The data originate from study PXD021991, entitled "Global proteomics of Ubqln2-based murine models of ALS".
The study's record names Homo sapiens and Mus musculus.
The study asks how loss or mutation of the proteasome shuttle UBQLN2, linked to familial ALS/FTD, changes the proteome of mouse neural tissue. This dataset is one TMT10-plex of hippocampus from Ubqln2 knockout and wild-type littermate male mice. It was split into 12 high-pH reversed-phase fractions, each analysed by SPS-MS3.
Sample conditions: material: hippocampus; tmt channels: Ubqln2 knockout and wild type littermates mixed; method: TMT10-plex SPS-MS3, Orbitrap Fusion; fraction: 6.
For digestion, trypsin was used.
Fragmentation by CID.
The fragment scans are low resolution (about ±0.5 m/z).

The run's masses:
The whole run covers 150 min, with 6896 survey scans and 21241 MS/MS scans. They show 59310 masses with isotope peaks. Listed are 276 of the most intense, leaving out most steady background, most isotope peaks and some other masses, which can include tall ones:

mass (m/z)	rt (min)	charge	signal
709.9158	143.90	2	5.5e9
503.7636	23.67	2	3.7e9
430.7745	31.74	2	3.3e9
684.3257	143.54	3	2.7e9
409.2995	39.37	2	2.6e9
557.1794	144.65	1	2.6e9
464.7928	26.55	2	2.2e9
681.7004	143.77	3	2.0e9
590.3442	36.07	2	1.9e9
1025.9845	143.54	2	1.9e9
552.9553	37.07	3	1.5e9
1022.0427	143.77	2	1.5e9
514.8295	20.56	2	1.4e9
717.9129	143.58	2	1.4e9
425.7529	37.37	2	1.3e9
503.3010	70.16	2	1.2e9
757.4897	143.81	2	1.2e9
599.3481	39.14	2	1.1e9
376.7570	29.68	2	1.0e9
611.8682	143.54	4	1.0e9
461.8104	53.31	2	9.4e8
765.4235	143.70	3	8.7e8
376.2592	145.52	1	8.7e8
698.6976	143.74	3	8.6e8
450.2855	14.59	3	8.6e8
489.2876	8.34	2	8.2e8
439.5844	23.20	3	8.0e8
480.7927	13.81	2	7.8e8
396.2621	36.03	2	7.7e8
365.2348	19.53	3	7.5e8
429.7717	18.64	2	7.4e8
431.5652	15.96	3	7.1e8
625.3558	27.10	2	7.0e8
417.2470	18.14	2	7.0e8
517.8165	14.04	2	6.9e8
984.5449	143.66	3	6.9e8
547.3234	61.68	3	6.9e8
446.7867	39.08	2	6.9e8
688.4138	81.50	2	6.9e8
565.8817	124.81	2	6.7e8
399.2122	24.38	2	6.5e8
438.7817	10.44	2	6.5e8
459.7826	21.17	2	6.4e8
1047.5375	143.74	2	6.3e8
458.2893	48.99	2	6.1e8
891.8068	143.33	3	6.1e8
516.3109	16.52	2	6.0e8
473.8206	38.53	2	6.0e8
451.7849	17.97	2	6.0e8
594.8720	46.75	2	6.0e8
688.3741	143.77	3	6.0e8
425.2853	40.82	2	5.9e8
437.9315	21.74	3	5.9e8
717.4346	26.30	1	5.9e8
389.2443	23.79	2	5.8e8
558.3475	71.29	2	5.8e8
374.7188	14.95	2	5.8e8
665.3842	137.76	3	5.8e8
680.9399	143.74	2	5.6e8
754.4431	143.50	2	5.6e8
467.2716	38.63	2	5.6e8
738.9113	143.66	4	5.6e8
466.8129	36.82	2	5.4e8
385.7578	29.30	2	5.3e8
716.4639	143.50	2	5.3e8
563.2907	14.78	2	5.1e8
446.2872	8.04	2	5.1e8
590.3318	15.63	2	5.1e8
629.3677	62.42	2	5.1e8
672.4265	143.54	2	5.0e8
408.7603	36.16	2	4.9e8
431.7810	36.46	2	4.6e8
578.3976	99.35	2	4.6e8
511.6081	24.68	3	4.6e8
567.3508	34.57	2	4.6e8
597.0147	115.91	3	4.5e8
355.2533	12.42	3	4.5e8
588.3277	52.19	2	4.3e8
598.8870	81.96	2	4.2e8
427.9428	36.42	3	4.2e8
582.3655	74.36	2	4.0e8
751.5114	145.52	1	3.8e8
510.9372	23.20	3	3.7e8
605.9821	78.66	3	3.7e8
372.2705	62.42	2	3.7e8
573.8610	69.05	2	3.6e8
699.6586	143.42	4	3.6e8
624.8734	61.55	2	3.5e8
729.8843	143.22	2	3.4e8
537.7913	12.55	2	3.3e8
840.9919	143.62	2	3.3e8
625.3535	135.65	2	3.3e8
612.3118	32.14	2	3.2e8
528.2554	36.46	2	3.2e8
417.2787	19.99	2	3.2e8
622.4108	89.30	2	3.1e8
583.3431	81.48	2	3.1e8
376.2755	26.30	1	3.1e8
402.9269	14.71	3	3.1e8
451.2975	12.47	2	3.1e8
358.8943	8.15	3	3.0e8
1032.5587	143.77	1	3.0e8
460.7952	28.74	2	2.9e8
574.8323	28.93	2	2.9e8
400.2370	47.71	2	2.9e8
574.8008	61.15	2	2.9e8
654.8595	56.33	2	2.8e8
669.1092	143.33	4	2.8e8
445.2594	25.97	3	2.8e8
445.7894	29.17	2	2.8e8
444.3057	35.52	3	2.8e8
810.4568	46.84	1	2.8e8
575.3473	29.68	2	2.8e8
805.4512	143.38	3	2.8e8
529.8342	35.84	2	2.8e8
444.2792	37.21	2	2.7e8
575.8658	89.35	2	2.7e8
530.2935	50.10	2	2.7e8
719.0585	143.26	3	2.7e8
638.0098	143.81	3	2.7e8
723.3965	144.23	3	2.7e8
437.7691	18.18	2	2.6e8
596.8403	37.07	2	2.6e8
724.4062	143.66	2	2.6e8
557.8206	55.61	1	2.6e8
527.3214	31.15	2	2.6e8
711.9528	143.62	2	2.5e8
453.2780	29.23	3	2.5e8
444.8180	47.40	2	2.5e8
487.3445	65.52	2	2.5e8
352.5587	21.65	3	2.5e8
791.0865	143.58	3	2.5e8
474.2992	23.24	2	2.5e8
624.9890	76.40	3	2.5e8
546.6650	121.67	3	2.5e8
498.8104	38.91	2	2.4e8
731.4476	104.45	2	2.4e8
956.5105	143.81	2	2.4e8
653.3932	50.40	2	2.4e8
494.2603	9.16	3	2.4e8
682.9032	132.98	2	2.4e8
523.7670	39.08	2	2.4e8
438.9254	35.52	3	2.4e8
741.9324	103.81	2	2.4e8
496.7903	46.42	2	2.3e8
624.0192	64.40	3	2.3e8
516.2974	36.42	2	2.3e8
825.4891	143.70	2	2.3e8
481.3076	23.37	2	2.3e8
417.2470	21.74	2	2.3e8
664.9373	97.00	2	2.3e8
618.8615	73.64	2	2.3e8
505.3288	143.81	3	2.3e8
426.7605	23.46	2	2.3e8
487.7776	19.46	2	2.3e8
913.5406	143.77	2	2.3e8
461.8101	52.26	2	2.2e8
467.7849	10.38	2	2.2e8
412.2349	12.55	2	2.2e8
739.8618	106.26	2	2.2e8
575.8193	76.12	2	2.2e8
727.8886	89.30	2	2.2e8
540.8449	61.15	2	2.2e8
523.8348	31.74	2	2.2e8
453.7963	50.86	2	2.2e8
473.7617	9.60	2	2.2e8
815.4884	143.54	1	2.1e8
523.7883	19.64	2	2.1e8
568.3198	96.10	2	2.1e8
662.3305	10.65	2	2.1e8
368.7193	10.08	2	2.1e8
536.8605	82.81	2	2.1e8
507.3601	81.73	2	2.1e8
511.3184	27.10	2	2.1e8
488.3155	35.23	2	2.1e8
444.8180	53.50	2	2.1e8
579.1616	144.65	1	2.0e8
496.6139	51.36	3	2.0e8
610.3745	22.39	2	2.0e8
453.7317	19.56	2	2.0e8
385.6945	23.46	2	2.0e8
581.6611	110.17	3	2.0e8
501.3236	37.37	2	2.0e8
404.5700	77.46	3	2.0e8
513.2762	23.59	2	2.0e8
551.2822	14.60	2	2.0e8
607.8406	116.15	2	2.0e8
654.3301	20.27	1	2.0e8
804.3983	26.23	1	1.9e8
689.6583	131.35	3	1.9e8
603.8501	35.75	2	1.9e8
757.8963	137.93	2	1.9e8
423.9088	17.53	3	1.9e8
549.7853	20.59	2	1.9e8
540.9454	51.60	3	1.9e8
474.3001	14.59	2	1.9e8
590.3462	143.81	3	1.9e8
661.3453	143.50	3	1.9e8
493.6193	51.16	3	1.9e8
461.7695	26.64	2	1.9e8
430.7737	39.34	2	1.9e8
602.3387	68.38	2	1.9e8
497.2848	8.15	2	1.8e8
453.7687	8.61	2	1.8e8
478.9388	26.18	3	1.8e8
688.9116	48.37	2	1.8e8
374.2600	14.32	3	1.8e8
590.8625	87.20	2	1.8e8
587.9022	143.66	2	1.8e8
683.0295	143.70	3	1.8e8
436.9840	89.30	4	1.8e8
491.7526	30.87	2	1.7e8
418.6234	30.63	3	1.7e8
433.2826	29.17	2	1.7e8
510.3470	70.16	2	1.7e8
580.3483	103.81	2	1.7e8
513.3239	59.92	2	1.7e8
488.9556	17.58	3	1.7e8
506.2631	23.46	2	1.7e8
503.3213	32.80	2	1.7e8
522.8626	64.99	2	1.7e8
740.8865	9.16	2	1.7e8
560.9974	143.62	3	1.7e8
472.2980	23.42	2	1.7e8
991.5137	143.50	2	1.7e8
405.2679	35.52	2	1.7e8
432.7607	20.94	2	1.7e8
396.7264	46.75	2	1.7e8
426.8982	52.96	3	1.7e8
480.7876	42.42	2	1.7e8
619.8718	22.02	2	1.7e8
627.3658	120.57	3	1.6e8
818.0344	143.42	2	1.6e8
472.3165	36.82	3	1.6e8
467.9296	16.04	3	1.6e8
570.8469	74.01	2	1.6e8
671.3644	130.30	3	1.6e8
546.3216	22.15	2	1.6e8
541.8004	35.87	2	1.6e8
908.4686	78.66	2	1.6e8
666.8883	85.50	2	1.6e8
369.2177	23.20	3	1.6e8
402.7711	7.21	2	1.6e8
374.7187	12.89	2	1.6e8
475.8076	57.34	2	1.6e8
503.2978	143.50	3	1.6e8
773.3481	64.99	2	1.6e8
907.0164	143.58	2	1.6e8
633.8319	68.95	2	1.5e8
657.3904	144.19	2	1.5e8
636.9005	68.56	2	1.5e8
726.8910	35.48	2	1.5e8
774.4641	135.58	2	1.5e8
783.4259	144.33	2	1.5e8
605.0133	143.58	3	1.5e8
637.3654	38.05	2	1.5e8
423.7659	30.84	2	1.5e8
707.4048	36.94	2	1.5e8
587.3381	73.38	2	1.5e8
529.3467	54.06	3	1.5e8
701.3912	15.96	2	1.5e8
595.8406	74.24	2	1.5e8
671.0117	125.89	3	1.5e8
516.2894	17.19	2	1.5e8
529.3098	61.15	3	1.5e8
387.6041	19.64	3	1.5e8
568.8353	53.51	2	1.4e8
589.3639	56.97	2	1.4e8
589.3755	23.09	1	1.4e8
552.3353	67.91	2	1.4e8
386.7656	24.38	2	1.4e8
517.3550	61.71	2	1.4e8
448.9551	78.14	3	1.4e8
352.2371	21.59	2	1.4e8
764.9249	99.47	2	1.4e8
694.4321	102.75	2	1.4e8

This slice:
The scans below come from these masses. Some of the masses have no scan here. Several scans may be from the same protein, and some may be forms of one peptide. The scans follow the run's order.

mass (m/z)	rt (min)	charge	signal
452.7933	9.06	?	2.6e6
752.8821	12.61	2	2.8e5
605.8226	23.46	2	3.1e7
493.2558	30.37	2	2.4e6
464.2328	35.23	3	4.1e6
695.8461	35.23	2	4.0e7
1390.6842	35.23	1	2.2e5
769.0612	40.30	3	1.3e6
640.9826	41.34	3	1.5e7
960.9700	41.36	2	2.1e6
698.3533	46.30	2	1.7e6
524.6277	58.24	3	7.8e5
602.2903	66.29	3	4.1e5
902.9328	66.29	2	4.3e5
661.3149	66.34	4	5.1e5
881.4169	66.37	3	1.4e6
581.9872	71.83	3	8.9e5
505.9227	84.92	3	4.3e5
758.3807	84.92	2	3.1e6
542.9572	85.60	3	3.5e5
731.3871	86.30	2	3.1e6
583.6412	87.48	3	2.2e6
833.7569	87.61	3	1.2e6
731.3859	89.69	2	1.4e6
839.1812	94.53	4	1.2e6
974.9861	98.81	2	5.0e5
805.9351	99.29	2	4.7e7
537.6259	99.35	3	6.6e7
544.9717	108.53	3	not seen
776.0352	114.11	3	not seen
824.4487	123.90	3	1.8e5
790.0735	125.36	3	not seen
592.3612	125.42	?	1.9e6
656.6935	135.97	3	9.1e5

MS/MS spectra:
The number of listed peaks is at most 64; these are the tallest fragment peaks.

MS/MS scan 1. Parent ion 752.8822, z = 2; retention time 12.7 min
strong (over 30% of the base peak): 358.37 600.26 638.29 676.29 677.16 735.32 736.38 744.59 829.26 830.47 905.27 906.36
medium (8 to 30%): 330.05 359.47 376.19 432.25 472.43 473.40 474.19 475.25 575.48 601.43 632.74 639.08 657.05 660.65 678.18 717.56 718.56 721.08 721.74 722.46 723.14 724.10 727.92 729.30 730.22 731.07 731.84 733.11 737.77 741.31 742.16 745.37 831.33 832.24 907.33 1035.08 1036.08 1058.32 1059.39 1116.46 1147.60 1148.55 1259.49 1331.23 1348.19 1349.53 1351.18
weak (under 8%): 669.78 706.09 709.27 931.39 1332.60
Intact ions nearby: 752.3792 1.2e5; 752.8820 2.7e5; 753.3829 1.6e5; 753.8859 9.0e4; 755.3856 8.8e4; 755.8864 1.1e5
Interpretation: (tmt)-QLEGGDTQGTNR (secure, 99%)
Source protein: Histone-lysine N-methyltransferase SETD1A (Setd1a, E9PYH6)
Annotation: 676.29 = y6, 905.27 = y9, 1147.60 = y11, 358.37 = b1, 600.26 = b3, 657.05 = b4, 829.26 = b6, 1058.32 = b8, 330.05 = a1, 359.47 = b1 iso1, 1148.55 = y11 iso1

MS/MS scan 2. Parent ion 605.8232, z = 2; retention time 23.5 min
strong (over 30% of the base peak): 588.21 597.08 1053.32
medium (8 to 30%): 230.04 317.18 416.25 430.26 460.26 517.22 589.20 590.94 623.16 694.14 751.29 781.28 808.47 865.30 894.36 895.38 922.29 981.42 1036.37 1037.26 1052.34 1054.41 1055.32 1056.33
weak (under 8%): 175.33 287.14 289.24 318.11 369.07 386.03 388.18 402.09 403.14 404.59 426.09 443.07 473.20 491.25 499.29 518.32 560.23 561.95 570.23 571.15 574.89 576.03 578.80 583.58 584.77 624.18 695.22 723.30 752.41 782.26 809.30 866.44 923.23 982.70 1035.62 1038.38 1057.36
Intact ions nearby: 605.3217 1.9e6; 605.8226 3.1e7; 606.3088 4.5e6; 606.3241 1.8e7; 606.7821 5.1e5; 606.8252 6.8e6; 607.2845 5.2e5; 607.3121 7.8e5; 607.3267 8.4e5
Interpretation: (tmt)-SLSAYGGGNR (secure, 99%)
Source protein: Isoform 12 of Potassium voltage-gated channel subfamily KQT member 2 (Kcnq2, Q9Z351-12) (or a close relative)
Annotation: 460.26 = y5, 623.16 = y6, 694.14 = y7, 781.28 = y8, 894.36 = y9, 317.18 = b1, 430.26 = b2, 517.22 = b3, 588.21 = b4, 751.29 = b5, 808.47 = b6, 865.30 = b7, 922.29 = b8, 1036.37 = b9, 386.03 = y4-NH3, 443.07 = y5-NH3, 499.29 = b3-H2O, 570.23 = b4-H2O, 402.09 = a2, 560.23 = a4, 723.30 = a5, 597.08 = parent-H2O²⁺, 518.32 = b3 iso1, 571.15 = b4-H2O iso1, 589.20 = b4 iso1, 624.18 = y6 iso1, 695.22 = y7 iso1, 752.41 = b5 iso1, 782.26 = y8 iso1, 809.30 = b6 iso1, 866.44 = b7 iso1, 895.38 = y9 iso1, 923.23 = b8 iso1, 1037.26 = b9 iso1

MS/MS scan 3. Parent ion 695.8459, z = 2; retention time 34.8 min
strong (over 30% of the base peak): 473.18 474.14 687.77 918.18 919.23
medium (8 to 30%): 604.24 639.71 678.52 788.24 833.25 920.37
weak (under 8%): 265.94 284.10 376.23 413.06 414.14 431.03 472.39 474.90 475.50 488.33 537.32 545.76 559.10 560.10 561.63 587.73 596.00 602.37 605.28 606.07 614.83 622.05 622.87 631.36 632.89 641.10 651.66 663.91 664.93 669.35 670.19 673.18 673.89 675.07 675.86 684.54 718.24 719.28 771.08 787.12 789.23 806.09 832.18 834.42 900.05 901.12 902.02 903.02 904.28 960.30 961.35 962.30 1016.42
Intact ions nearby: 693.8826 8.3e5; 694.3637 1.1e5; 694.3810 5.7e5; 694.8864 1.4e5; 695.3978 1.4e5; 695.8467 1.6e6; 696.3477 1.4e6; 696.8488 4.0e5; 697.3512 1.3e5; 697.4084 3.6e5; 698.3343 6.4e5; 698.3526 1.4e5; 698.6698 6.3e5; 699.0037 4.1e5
Interpretation: (ac)-ASTEGANNMPK(tmt) (secure, 99%)
Source protein: Excitatory amino acid transporter 2 (Slc1a2, P43006)
Annotation: 376.23 = y1, 473.18 = y2, 604.24 = y3, 718.24 = y4, 960.30 = y7, 639.71 = y10²⁺, 559.10 = b6, 787.12 = b8, 918.18 = b9, 413.06 = b4-H2O, 901.12 = b9-NH3, 687.77 = parent-NH3²⁺

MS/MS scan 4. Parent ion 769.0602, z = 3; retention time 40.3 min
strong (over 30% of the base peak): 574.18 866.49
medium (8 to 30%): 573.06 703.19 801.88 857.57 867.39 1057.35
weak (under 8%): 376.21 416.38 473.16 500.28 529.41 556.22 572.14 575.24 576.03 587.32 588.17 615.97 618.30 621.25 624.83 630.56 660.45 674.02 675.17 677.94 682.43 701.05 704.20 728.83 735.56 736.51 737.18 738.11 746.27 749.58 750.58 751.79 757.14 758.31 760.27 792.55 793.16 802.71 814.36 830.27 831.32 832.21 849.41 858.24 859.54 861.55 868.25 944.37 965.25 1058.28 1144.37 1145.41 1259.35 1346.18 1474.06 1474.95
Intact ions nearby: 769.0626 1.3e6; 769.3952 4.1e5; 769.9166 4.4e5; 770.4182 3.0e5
Interpretation: (tmt)-AAQSNENLSDSQQEPTK(tmt) (secure, 99%)
Source protein: YLP motif-containing protein 1 (Ylpm1, D3YWX2)
Annotation: 376.21 = y1, 574.18 = y3, 703.19 = y4, 831.32 = y5, 624.83 = y9²⁺, 830.27 = b6, 944.37 = b7, 1057.35 = b8, 1144.37 = b9, 573.06 = b9²⁺, 1259.35 = b10, 801.88 = b13²⁺, 866.49 = b14²⁺, 728.83 = b12-H2O²⁺, 857.57 = b14-H2O²⁺, 575.24 = y3 iso1, 704.20 = y4 iso1, 832.21 = y5 iso1, 1058.28 = b8 iso1, 1145.41 = b9 iso1

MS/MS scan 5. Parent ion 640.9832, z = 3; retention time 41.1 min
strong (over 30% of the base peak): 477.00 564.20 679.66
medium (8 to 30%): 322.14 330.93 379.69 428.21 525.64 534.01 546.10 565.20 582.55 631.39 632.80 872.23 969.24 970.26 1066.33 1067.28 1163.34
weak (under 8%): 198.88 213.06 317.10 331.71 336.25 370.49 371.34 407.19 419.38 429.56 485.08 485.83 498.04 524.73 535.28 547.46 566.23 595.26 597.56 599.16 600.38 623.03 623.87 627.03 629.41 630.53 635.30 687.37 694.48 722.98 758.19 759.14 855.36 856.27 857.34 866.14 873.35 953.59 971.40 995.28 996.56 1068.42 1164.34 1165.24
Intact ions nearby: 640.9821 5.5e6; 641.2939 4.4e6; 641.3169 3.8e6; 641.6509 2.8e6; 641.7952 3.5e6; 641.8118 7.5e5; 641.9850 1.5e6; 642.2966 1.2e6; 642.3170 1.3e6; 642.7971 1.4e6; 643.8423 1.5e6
Interpretation: (tmt)-SC(cam)SPPPPPPEPTSEGR (secure, 99%)
Source protein: Breast carcinoma-amplified sequence 1 homolog (Bcas1, Q80YN3)
Annotation: 872.23 = y8, 969.24 = y9, 485.08 = y9²⁺, 1066.33 = y10, 534.01 = y10²⁺, 1163.34 = y11, 582.55 = y11²⁺, 679.66 = y13²⁺, 317.10 = b1, 477.00 = b2, 564.20 = b3, 330.93 = b4²⁺, 379.69 = b5²⁺, 855.36 = b6, 525.64 = b8²⁺, 546.10 = b3-H2O, 565.20 = b3 iso1, 856.27 = b6 iso1, 873.35 = y8 iso1, 1164.34 = y11 iso1

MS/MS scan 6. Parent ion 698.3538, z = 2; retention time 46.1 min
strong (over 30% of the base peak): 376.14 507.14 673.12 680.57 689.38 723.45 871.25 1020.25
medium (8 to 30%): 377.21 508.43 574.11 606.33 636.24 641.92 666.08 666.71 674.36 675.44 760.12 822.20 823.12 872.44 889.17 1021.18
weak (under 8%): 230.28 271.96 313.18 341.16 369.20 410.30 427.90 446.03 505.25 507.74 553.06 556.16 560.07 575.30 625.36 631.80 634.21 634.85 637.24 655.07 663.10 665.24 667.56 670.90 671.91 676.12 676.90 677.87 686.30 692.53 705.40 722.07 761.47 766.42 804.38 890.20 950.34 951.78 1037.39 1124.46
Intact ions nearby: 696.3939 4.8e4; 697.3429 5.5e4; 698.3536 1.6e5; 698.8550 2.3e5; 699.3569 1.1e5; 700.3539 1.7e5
Interpretation: (ac)-AASSSQVSEMK(tmt) (secure, 99%)
Source protein: Proline-rich transmembrane protein 2 (Prrt2, E9PUL5)
Annotation: 376.14 = y1, 507.14 = y2, 636.24 = y3, 822.20 = y5, 950.34 = y6, 1037.39 = y7, 1124.46 = y8, 606.33 = y9²⁺, 641.92 = y10²⁺, 271.96 = b3, 446.03 = b5, 574.11 = b6, 673.12 = b7, 760.12 = b8, 889.17 = b9, 1020.25 = b10, 804.38 = y5-H2O, 556.16 = b6-H2O, 655.07 = b7-H2O, 871.25 = b9-H2O, 689.38 = parent-H2O²⁺, 377.21 = y1 iso1, 575.30 = b6 iso1, 637.24 = y3 iso1, 872.44 = b9-H2O iso1, 890.20 = b9 iso1, 1021.18 = b10 iso1

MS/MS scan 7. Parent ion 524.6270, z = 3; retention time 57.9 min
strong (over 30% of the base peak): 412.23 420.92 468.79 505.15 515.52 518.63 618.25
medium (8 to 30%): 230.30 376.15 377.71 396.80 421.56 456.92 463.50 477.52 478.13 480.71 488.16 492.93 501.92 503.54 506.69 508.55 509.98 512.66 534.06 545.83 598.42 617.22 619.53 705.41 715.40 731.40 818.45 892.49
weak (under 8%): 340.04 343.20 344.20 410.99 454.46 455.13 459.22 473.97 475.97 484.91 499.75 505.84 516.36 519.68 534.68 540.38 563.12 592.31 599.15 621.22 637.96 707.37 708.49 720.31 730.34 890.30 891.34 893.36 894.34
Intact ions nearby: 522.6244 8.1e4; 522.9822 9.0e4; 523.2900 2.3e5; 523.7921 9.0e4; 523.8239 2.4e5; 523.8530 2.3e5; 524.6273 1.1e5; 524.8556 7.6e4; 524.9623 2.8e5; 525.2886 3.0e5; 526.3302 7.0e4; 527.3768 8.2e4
Interpretation: (tmt)-EEEHSLLEK(tmt) (secure, 99%)
Source protein: Nephrocystin-1 (Nphp1, Q9QY53)
Annotation: 376.15 = y1, 505.15 = y2, 618.25 = y3, 731.40 = y4, 818.45 = y5, 488.16 = b2, 617.22 = b3, 377.71 = b4²⁺, 420.92 = b5²⁺, 412.23 = b5-H2O²⁺, 468.79 = b6-H2O²⁺, 478.13 = y6²⁺ or b6²⁺, 598.42 = y8-H2O²⁺ or b8²⁺, 518.63 = parent-H2O³⁺

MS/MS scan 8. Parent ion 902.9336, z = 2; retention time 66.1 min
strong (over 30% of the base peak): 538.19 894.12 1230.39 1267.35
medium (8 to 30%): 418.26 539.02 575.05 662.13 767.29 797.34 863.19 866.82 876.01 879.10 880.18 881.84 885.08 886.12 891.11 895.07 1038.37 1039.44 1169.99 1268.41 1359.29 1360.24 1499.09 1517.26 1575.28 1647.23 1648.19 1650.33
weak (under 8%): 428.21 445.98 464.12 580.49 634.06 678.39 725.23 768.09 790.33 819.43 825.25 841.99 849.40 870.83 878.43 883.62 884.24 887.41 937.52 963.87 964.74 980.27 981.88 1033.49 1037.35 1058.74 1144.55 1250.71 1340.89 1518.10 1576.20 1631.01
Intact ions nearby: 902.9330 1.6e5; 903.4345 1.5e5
Interpretation: (tmt)-SEESYNVNDYSLR (secure, 99%)
Source protein: Rho guanine nucleotide exchange factor 26 (Arhgef26, D3YYY8)
Annotation: 538.19 = y4, 767.29 = y6, 980.27 = y8, 1230.39 = y10, 1359.29 = y11, 445.98 = b2, 575.05 = b3, 662.13 = b4, 825.25 = b5, 1038.37 = b7, 1267.35 = b9, 1517.26 = b11, 428.21 = b2-H2O, 418.26 = a2, 634.06 = a4, 797.34 = a5, 894.12 = parent-H2O²⁺, 539.02 = y4 iso1, 1268.41 = b9 iso1, 1360.24 = y11 iso1, 1518.10 = b11 iso1

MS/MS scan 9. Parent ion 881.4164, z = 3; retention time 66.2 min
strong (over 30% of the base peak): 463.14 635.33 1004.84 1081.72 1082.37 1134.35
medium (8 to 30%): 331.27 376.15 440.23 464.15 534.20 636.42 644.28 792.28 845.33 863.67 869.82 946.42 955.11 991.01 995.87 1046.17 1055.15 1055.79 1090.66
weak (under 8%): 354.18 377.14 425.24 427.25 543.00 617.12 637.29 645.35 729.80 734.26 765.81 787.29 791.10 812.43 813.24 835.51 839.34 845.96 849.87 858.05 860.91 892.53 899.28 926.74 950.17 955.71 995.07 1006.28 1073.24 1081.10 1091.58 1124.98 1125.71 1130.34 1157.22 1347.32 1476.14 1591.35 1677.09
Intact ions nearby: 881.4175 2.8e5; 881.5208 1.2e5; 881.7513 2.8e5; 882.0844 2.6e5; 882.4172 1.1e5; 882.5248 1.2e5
Interpretation: (tmt)-TPDTPASC(cam)ATDEDC(cam)TGVTASK(tmt) (secure, 99%)
Source protein: Rho guanine nucleotide exchange factor 26 (Arhgef26, D3YYY8)
Annotation: 376.15 = y1, 463.14 = y2, 534.20 = y3, 635.33 = y4, 734.26 = y5, 892.53 = y7, 792.28 = y13²⁺, 331.27 = b1, 644.28 = b4, 812.43 = b6, 899.28 = b7, 1130.34 = b9, 955.11 = b16²⁺, 1004.84 = b17²⁺, 1055.15 = b18²⁺, 1090.66 = b19²⁺, 1134.35 = b20²⁺, 991.01 = y17-H2O²⁺, 1046.17 = b18-H2O²⁺, 1081.72 = b19-H2O²⁺, 1124.98 = b20-H2O²⁺, 863.67 = y14-H2O²⁺ or y14-NH3²⁺, 995.87 = b17-H2O²⁺ or b17-NH3²⁺, 377.14 = y1 iso1, 464.15 = y2 iso1, 636.42 = y4 iso1, 645.35 = b4 iso1

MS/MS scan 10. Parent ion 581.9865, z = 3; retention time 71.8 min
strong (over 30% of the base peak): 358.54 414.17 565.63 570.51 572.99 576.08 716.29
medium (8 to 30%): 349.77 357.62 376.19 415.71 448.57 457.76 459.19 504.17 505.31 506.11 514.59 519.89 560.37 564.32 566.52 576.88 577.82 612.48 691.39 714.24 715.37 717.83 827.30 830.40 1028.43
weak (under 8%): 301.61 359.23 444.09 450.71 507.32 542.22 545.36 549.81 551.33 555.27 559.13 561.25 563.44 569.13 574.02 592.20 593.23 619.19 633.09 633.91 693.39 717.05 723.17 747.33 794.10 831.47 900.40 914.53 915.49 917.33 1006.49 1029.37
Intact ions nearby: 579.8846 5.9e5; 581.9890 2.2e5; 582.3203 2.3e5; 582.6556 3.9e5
Interpretation: (tmt)-APGC(cam)VLSNPDQK(tmt) (secure, 99%)
Source protein: Nuclear factor 1 C-type (Nfic, P70255)
Annotation: 376.19 = y1, 504.17 = y2, 619.19 = y3, 716.29 = y4, 358.54 = y4²⁺, 830.40 = y5, 415.71 = y5²⁺, 917.33 = y6, 459.19 = y6²⁺, 565.63 = y8²⁺, 714.24 = b5, 357.62 = b5²⁺, 827.30 = b6, 414.17 = b6²⁺, 914.53 = b7, 457.76 = b7²⁺, 1028.43 = b8, 514.59 = b8²⁺, 900.40 = y6-NH3, 576.08 = parent-H2O³⁺, 715.37 = b5 iso1, 831.47 = y5 iso1, 915.49 = b7 iso1, 1029.37 = b8 iso1

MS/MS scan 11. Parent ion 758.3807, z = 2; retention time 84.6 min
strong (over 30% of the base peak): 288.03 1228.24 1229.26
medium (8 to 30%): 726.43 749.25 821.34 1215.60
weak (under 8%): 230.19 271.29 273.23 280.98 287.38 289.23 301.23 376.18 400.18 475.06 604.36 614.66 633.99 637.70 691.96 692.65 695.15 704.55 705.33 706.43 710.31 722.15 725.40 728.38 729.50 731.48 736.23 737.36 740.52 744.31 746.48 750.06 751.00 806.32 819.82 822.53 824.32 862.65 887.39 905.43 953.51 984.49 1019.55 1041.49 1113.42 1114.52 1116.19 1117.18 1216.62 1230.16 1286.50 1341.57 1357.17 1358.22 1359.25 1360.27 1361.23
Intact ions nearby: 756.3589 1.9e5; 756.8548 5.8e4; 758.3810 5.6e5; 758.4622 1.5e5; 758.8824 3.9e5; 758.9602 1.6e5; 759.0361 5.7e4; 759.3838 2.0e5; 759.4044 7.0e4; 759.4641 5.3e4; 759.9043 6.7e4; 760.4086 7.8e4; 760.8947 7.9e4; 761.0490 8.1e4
Interpretation: (tmt)-GIYEEYEDIR (secure, 99%)
Source protein: Tyrosine-protein phosphatase non-receptor type 9 (Ptpn9, O35239)
Annotation: 288.03 = y2, 695.15 = y5, 824.32 = y6, 1116.19 = y8, 400.18 = b2, 821.34 = b5, 984.49 = b6, 1113.42 = b7, 1228.24 = b8, 1341.57 = b9, 806.32 = y6-H2O, 749.25 = parent-H2O²⁺, 822.53 = b5 iso1, 1114.52 = b7 iso1, 1117.18 = y8 iso1

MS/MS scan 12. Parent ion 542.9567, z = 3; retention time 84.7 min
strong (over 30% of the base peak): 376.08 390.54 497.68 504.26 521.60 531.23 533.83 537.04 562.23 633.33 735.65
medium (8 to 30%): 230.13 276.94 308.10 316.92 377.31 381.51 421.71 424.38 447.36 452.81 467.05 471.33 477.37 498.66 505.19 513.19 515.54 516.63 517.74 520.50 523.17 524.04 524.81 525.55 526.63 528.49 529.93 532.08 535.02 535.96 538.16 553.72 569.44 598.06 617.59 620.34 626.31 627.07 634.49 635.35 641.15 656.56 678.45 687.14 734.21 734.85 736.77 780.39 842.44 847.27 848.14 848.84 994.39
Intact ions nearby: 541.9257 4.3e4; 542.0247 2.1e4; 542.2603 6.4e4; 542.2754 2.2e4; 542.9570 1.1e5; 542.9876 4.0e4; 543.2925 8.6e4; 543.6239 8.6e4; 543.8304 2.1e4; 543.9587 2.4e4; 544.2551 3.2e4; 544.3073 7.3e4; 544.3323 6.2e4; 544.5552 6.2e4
Interpretation: (tmt)-QDFNLM(ox)EQK(tmt) (secure, 99%)
Source protein: Beta-adducin (Add2, Q9QYB8)
Annotation: 376.08 = y1, 504.26 = y2, 633.33 = y3, 780.39 = y4, 390.54 = y4²⁺, 447.36 = y5²⁺, 635.35 = y8²⁺, 620.34 = b3, 734.21 = b4, 847.27 = b5, 424.38 = b5²⁺, 994.39 = b6, 497.68 = b6²⁺, 562.23 = b7²⁺, 626.31 = b8²⁺ or y8-H2O²⁺, 537.04 = parent-H2O³⁺, 505.19 = y2 iso1, 634.49 = y3 iso1, 848.14 = b5 iso1

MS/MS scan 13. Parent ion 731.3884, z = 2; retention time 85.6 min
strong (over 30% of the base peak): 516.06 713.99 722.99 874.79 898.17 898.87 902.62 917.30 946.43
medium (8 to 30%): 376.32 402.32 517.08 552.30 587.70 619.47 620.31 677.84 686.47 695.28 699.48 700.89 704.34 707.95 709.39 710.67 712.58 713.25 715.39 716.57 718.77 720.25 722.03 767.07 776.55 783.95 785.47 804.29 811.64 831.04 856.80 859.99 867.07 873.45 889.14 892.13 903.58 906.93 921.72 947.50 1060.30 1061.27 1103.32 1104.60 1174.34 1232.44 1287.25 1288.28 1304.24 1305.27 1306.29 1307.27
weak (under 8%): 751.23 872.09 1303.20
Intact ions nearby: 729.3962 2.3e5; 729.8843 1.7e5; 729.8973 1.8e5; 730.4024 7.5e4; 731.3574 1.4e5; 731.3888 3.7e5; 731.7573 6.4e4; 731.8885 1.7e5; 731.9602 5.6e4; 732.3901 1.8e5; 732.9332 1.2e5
Interpretation: (tmt)-GN(deam)NSSNIWALR (uncertain, 55%) / (tmt)-GNN(deam)SSNIWALR (uncertain, 45%)
Source protein: Beta-adducin (Add2, Q9QYB8)
Annotation (top candidate): 946.43 = y8, 1060.30 = y9, 516.06 = b3, 804.29 = b6, 917.30 = b7, 1103.32 = b8, 1174.34 = b9, 517.08 = b3 iso1, 947.50 = y8 iso1, 1061.27 = y9 iso1

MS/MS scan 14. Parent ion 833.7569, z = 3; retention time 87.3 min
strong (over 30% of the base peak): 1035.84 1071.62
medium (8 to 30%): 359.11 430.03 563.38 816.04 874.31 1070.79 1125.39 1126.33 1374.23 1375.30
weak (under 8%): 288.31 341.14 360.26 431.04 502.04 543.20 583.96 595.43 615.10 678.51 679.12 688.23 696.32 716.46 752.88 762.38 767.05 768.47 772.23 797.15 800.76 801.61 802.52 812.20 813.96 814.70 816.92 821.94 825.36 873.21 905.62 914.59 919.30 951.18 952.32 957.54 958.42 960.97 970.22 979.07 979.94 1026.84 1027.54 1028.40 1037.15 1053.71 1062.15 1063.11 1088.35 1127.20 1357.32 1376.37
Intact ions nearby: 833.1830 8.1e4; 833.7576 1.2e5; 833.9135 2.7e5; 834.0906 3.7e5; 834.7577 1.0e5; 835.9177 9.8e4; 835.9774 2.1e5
Interpretation: (tmt)-TDSSGPVSQTGQPAGDLELAPSR (probable, 90%)
Source protein: Rho guanine nucleotide exchange factor 26 (Arhgef26, D3YYY8)
Annotation: 359.11 = y3, 430.03 = y4, 543.20 = y5, 1125.39 = y11, 563.38 = y11²⁺, 813.96 = y16²⁺, 1027.54 = y21²⁺, 873.21 = b7, 1088.35 = b9, 1374.23 = b12, 1035.84 = b19²⁺, 1070.79 = b20²⁺, 360.26 = y3 iso1, 431.04 = y4 iso1

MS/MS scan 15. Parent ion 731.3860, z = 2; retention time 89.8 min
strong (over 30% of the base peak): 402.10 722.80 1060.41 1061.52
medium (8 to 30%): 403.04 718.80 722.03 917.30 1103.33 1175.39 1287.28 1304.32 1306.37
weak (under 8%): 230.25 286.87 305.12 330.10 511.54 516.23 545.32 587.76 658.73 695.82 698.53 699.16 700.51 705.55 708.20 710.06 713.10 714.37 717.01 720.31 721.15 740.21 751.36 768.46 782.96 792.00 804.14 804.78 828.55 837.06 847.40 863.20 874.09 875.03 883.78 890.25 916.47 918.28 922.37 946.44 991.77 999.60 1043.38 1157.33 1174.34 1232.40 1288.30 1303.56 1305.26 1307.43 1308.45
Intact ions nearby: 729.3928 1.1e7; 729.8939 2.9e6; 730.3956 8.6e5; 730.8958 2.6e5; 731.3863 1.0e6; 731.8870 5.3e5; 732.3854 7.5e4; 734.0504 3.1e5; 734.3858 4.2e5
Interpretation: (tmt)-GN(deam)NSSNIWALR (secure, 98%)
Source protein: Beta-adducin (Add2, Q9QYB8)
Annotation: 946.44 = y8, 1060.41 = y9, 1175.39 = y10, 402.10 = b2, 516.23 = b3, 804.14 = b6, 917.30 = b7, 1103.33 = b8, 1174.34 = b9, 1043.38 = y9-NH3, 722.03 = parent-H2O²⁺, 403.04 = b2 iso1, 918.28 = b7 iso1, 1061.52 = y9 iso1

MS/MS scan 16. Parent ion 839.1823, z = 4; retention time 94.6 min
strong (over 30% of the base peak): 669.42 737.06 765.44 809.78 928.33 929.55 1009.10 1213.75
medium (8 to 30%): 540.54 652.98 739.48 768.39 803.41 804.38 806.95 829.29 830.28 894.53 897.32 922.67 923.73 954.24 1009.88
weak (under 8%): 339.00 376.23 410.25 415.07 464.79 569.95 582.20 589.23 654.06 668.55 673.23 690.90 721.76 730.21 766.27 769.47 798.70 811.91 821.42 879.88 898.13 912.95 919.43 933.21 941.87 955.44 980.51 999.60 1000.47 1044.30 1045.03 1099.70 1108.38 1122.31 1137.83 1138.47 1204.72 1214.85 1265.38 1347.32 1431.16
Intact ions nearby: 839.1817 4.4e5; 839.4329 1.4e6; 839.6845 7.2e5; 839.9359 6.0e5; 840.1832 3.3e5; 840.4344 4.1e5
Interpretation: (tmt)-QEN(deam)GAVVPLQAGDGEEGPAPQPHSPPSTK(tmt) (favoured, 80%) / (tmt)-Q(deam)ENGAVVPLQAGDGEEGPAPQPHSPPSTK(tmt) (outside chance, 20%)
Source protein: Proline-rich transmembrane protein 2 (Prrt2, E9PUL5)
Annotation (top candidate): 376.23 = y1, 540.54 = y8²⁺, 652.98 = y10²⁺, 737.06 = y12²⁺, 765.44 = y13²⁺, 894.53 = y15²⁺, 922.67 = y16²⁺, 980.51 = y17²⁺, 1009.10 = y18²⁺, 739.48 = y20³⁺, 1213.75 = y22²⁺, 809.78 = y22³⁺, 730.21 = b5, 829.29 = b6, 928.33 = b7, 669.42 = b11²⁺, 912.95 = b16²⁺, 1347.32 = b25²⁺

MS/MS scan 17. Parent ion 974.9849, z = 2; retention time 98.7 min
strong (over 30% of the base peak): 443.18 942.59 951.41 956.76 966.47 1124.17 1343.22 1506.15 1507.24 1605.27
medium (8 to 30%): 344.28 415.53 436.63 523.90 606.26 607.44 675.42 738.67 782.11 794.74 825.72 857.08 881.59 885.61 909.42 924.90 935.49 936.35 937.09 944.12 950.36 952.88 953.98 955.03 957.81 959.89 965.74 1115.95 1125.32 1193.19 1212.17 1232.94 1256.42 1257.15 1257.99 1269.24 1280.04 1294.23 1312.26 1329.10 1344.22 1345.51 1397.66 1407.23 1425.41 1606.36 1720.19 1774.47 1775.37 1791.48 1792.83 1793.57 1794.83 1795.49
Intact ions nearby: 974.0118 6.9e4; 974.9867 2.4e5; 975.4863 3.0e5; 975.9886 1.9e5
Interpretation: (tmt)-NVYSGMNESTLSYVR (secure, 99%)
Source protein: Coiled-coil domain containing 85A (Ccdc85a, F6TRJ8)
Annotation: 523.90 = y4, 1256.42 = y11, 1343.22 = y12, 1605.27 = y14, 344.28 = b1, 443.18 = b2, 606.26 = b3, 1124.17 = b8, 1312.26 = b10, 1425.41 = b11, 936.35 = y8-H2O, 965.74 = parent-H2O²⁺, 1125.32 = b8 iso1, 1344.22 = y12 iso1, 1606.36 = y14 iso1

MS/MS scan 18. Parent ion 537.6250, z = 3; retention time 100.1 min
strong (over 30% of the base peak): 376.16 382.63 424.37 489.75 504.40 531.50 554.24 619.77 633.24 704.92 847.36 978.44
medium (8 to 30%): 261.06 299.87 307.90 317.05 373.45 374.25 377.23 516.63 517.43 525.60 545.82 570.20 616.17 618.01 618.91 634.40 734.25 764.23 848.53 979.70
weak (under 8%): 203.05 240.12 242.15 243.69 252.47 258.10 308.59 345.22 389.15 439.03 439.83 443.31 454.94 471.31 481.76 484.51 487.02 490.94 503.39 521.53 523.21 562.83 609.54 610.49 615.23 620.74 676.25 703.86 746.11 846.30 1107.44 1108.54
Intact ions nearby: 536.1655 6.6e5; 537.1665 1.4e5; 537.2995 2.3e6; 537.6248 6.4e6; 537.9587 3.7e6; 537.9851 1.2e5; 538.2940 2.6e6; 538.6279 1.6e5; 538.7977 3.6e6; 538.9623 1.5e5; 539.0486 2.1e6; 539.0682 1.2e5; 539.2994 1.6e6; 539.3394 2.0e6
Compared with scan 12, the neutral mass is about 16.00 Da lighter. The peaks in common include scan 12's b4, b5, b5²⁺, y1, y2 and y3. Moved by the same mass, divided by the ion's charge: scan 12's b6 to 978.44, b6²⁺ to 489.75, b7²⁺ to 554.24, y4 to 764.23, y4²⁺ to 382.63.
Interpretation: (tmt)-QDFNLMEQK(tmt) (secure, 98%)
Source protein: Beta-adducin (Add2, Q9QYB8)
Annotation: 376.16 = y1, 504.40 = y2, 633.24 = y3, 317.05 = y3²⁺, 764.23 = y4, 382.63 = y4²⁺, 570.20 = y7²⁺, 734.25 = b4, 847.36 = b5, 424.37 = b5²⁺, 978.44 = b6, 489.75 = b6²⁺, 1107.44 = b7, 554.24 = b7²⁺, 615.23 = y3-H2O, 616.17 = y3-NH3, 531.50 = parent-H2O³⁺, 377.23 = y1 iso1, 634.40 = y3 iso1, 848.53 = b5 iso1, 1108.54 = b7 iso1

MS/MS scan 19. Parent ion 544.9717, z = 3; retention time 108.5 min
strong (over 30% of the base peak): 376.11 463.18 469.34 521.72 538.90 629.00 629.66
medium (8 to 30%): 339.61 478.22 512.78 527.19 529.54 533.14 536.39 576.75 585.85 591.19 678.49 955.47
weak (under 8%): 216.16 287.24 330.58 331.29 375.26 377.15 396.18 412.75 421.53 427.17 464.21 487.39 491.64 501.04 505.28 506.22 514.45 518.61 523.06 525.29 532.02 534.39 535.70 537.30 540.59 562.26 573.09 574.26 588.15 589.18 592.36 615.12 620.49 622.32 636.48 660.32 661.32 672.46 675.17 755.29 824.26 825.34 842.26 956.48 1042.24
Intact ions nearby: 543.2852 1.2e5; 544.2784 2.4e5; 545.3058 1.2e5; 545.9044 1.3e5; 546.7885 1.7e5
Interpretation: (tmt)-SFSGFSISQSK(tmt) (secure, 99%)
Source protein: Isoform 12 of Potassium voltage-gated channel subfamily KQT member 2 (Kcnq2, Q9Z351-12) (or a close relative)
Annotation: 376.11 = y1, 463.18 = y2, 591.19 = y3, 678.49 = y4, 339.61 = y4²⁺, 396.18 = y5²⁺, 755.29 = b5, 842.26 = b6, 955.47 = b7, 478.22 = b7²⁺, 521.72 = b8²⁺, 629.66 = b10²⁺, 660.32 = y4-H2O, 469.34 = b7-H2O²⁺, 512.78 = b8-H2O²⁺, 538.90 = parent-H2O³⁺, 377.15 = y1 iso1, 592.36 = y3 iso1, 956.48 = b7 iso1

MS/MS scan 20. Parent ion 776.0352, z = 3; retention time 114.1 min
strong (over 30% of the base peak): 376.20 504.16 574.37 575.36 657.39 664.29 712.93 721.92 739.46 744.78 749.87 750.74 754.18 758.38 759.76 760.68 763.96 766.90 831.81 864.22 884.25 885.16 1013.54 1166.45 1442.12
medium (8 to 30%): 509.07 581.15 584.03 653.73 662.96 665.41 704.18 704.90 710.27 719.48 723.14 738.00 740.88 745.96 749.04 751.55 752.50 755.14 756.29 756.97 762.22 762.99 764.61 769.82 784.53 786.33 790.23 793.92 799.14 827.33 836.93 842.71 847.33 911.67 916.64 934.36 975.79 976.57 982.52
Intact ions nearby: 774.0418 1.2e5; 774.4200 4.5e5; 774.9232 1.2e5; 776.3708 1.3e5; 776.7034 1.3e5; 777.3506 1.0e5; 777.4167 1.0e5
Interpretation: (tmt)-EC(cam)GTLGSTMFEGYC(cam)QK(tmt) (secure, 99%)
Source protein: Tumor necrosis factor alpha-induced protein 3 (TNFAIP3, P21580, Homo sapiens)
Annotation: 376.20 = y1, 504.16 = y2, 664.29 = y3, 827.33 = y4, 884.25 = y5, 1013.54 = y6, 790.23 = b5, 847.33 = b6, 934.36 = b7, 1166.45 = b9, 584.03 = b9²⁺, 657.39 = b10²⁺, 721.92 = b11²⁺, 750.74 = b12²⁺, 831.81 = b13²⁺, 911.67 = b14²⁺, 712.93 = b11-H2O²⁺, 665.41 = y3 iso1, 885.16 = y5 iso1

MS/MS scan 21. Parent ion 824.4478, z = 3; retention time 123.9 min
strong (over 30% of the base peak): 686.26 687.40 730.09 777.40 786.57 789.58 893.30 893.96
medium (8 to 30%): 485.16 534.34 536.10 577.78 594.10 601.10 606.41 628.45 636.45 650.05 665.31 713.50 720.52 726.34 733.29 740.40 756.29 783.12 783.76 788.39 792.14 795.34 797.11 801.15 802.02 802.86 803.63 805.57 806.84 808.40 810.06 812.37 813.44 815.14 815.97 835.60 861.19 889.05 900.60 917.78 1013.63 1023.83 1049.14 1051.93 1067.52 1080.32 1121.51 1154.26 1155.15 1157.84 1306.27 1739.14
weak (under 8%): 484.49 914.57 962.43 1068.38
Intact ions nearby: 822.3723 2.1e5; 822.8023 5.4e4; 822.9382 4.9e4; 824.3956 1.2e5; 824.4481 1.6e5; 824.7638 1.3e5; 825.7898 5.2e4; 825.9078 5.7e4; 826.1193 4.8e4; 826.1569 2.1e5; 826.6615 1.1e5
Interpretation: no reliable match

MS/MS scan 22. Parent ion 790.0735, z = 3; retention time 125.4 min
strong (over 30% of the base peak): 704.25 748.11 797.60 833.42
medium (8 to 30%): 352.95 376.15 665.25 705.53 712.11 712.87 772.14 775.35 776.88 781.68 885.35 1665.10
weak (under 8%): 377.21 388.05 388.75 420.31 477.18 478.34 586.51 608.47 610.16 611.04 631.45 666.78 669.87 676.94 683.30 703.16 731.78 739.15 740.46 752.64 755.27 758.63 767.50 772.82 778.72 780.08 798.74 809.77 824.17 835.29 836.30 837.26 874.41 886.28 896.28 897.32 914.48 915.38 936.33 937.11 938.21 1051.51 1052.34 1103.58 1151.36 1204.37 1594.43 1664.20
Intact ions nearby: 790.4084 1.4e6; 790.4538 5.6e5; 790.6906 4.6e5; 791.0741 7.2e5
Interpretation: (tmt)-ENLDALGSC(cam)YAAVAPC(cam)AK(tmt) (probable, 90%)
Source protein: Isoform 12 of Potassium voltage-gated channel subfamily KQT member 2 (Kcnq2, Q9Z351-12) (or a close relative)
Annotation: 376.15 = y1, 704.25 = y4, 352.95 = y4²⁺, 775.35 = y5, 874.41 = y6, 772.14 = b5, 885.35 = b6, 676.94 = b10²⁺, 712.11 = b11²⁺, 748.11 = b12²⁺, 797.60 = b13²⁺, 705.53 = y11-NH3²⁺, 683.30 = b4-H2O, 755.27 = b5-NH3, 377.21 = y1 iso1, 886.28 = b6 iso1

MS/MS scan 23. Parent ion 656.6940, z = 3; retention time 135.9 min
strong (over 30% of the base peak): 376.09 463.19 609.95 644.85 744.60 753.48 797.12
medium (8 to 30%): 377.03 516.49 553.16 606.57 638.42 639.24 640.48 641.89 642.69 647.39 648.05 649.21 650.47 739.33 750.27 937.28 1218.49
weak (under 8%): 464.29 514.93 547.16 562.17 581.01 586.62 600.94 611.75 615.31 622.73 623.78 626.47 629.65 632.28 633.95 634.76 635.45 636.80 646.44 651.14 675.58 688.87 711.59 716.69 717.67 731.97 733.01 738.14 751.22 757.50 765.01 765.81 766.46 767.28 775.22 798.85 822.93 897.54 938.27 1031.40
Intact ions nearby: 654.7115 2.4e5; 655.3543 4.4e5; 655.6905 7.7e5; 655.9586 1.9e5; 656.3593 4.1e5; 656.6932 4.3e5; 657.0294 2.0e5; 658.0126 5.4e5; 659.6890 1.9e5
Interpretation: (tmt)-MASGYPTPAITWSK(tmt) (probable, 90%)
Source protein: Basement membrane-specific heparan sulfate proteoglycan core protein (Hspg2, Q05793)
Annotation: 376.09 = y1, 463.19 = y2, 649.21 = y3, 750.27 = y4, 1031.40 = y7, 516.49 = y7²⁺, 615.31 = y9²⁺, 739.33 = b5, 937.28 = b7, 553.16 = b9²⁺, 1218.49 = b10, 609.95 = b10²⁺, 753.48 = b12²⁺, 797.12 = b13²⁺, 377.03 = y1 iso1, 464.29 = y2 iso1, 751.22 = y4 iso1, 938.27 = b7 iso1

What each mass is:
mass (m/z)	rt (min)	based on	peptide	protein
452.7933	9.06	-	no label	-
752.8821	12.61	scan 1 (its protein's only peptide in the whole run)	(tmt)-QLEGGDTQGTNR	Setd1a (rests on one peptide)
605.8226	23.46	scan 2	(tmt)-SLSAYGGGNR	Kcnq2 (or a close relative)
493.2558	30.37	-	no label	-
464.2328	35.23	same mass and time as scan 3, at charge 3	(ac)-ASTEGANNMPK(tmt)	Slc1a2
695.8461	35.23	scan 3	(ac)-ASTEGANNMPK(tmt)	Slc1a2
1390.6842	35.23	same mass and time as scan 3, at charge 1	(ac)-ASTEGANNMPK(tmt)	Slc1a2
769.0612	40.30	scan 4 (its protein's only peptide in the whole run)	(tmt)-AAQSNENLSDSQQEPTK(tmt)	Ylpm1 (rests on one peptide)
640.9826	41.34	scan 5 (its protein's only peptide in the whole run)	(tmt)-SC(cam)SPPPPPPEPTSEGR	Bcas1 (rests on one peptide)
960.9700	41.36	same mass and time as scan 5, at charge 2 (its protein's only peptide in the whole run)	(tmt)-SC(cam)SPPPPPPEPTSEGR	Bcas1 (rests on one peptide)
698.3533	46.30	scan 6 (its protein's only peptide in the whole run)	(ac)-AASSSQVSEMK(tmt)	Prrt2 (rests on one peptide)
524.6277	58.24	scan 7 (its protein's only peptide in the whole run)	(tmt)-EEEHSLLEK(tmt)	Nphp1 (rests on one peptide)
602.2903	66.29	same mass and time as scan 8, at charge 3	(tmt)-SEESYNVNDYSLR	Arhgef26
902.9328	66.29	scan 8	(tmt)-SEESYNVNDYSLR	Arhgef26
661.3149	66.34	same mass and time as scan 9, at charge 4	(tmt)-TPDTPASC(cam)ATDEDC(cam)TGVTASK(tmt)	Arhgef26
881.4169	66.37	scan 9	(tmt)-TPDTPASC(cam)ATDEDC(cam)TGVTASK(tmt)	Arhgef26
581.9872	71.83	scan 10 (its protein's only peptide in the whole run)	(tmt)-APGC(cam)VLSNPDQK(tmt)	Nfic (rests on one peptide)
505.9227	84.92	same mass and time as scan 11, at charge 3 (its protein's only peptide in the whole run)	(tmt)-GIYEEYEDIR	Ptpn9 (rests on one peptide)
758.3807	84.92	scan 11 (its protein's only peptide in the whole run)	(tmt)-GIYEEYEDIR	Ptpn9 (rests on one peptide)
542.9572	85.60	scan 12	(tmt)-QDFNLM(ox)EQK(tmt)	Add2
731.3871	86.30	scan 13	(tmt)-GN(deam)NSSNIWALR (site uncertain)	Add2
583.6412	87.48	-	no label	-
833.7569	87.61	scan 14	(tmt)-TDSSGPVSQTGQPAGDLELAPSR	Arhgef26
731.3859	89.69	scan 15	(tmt)-GN(deam)NSSNIWALR	Add2
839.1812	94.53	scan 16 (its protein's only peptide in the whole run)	(tmt)-QEN(deam)GAVVPLQAGDGEEGPAPQPHSPPSTK(tmt) (site uncertain)	Prrt2 (rests on one peptide)
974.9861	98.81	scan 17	(tmt)-NVYSGMNESTLSYVR	Ccdc85a
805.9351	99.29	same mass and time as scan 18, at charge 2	(tmt)-QDFNLMEQK(tmt)	Add2
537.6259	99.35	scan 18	(tmt)-QDFNLMEQK(tmt)	Add2
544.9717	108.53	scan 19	(tmt)-SFSGFSISQSK(tmt)	Kcnq2 (or a close relative)
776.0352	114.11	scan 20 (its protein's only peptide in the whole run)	(tmt)-EC(cam)GTLGSTMFEGYC(cam)QK(tmt)	TNFAIP3 (rests on one peptide)
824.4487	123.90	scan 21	no label	-
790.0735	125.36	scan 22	(tmt)-ENLDALGSC(cam)YAAVAPC(cam)AK(tmt)	Kcnq2 (or a close relative)
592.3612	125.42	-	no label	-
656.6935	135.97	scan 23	(tmt)-MASGYPTPAITWSK(tmt)	Hspg2

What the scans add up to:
- Scans 2, 19 and 22: 3 peptides of Isoform 12 of Potassium voltage-gated channel subfamily KQT member 2 (Kcnq2, Q9Z351-12). These scans cover residues 749-758 and 799-827 of its 870 residues. Each could also come from a close relative.
- Scans 6 and 16: 2 peptides of Proline-rich transmembrane protein 2 (Prrt2, E9PUL5). These scans cover residues 2-12 and 185-213 of its 346 residues.
- Scans 8, 9 and 14: 3 peptides of Rho guanine nucleotide exchange factor 26 (Arhgef26, D3YYY8). These scans cover residues 145-165, 178-200 and 695-707 of its 869 residues.
- Scans 12, 13, 15 and 18: 2 peptides of Beta-adducin (Add2, Q9QYB8). These scans cover residues 43-51 and 78-88 of its 725 residues.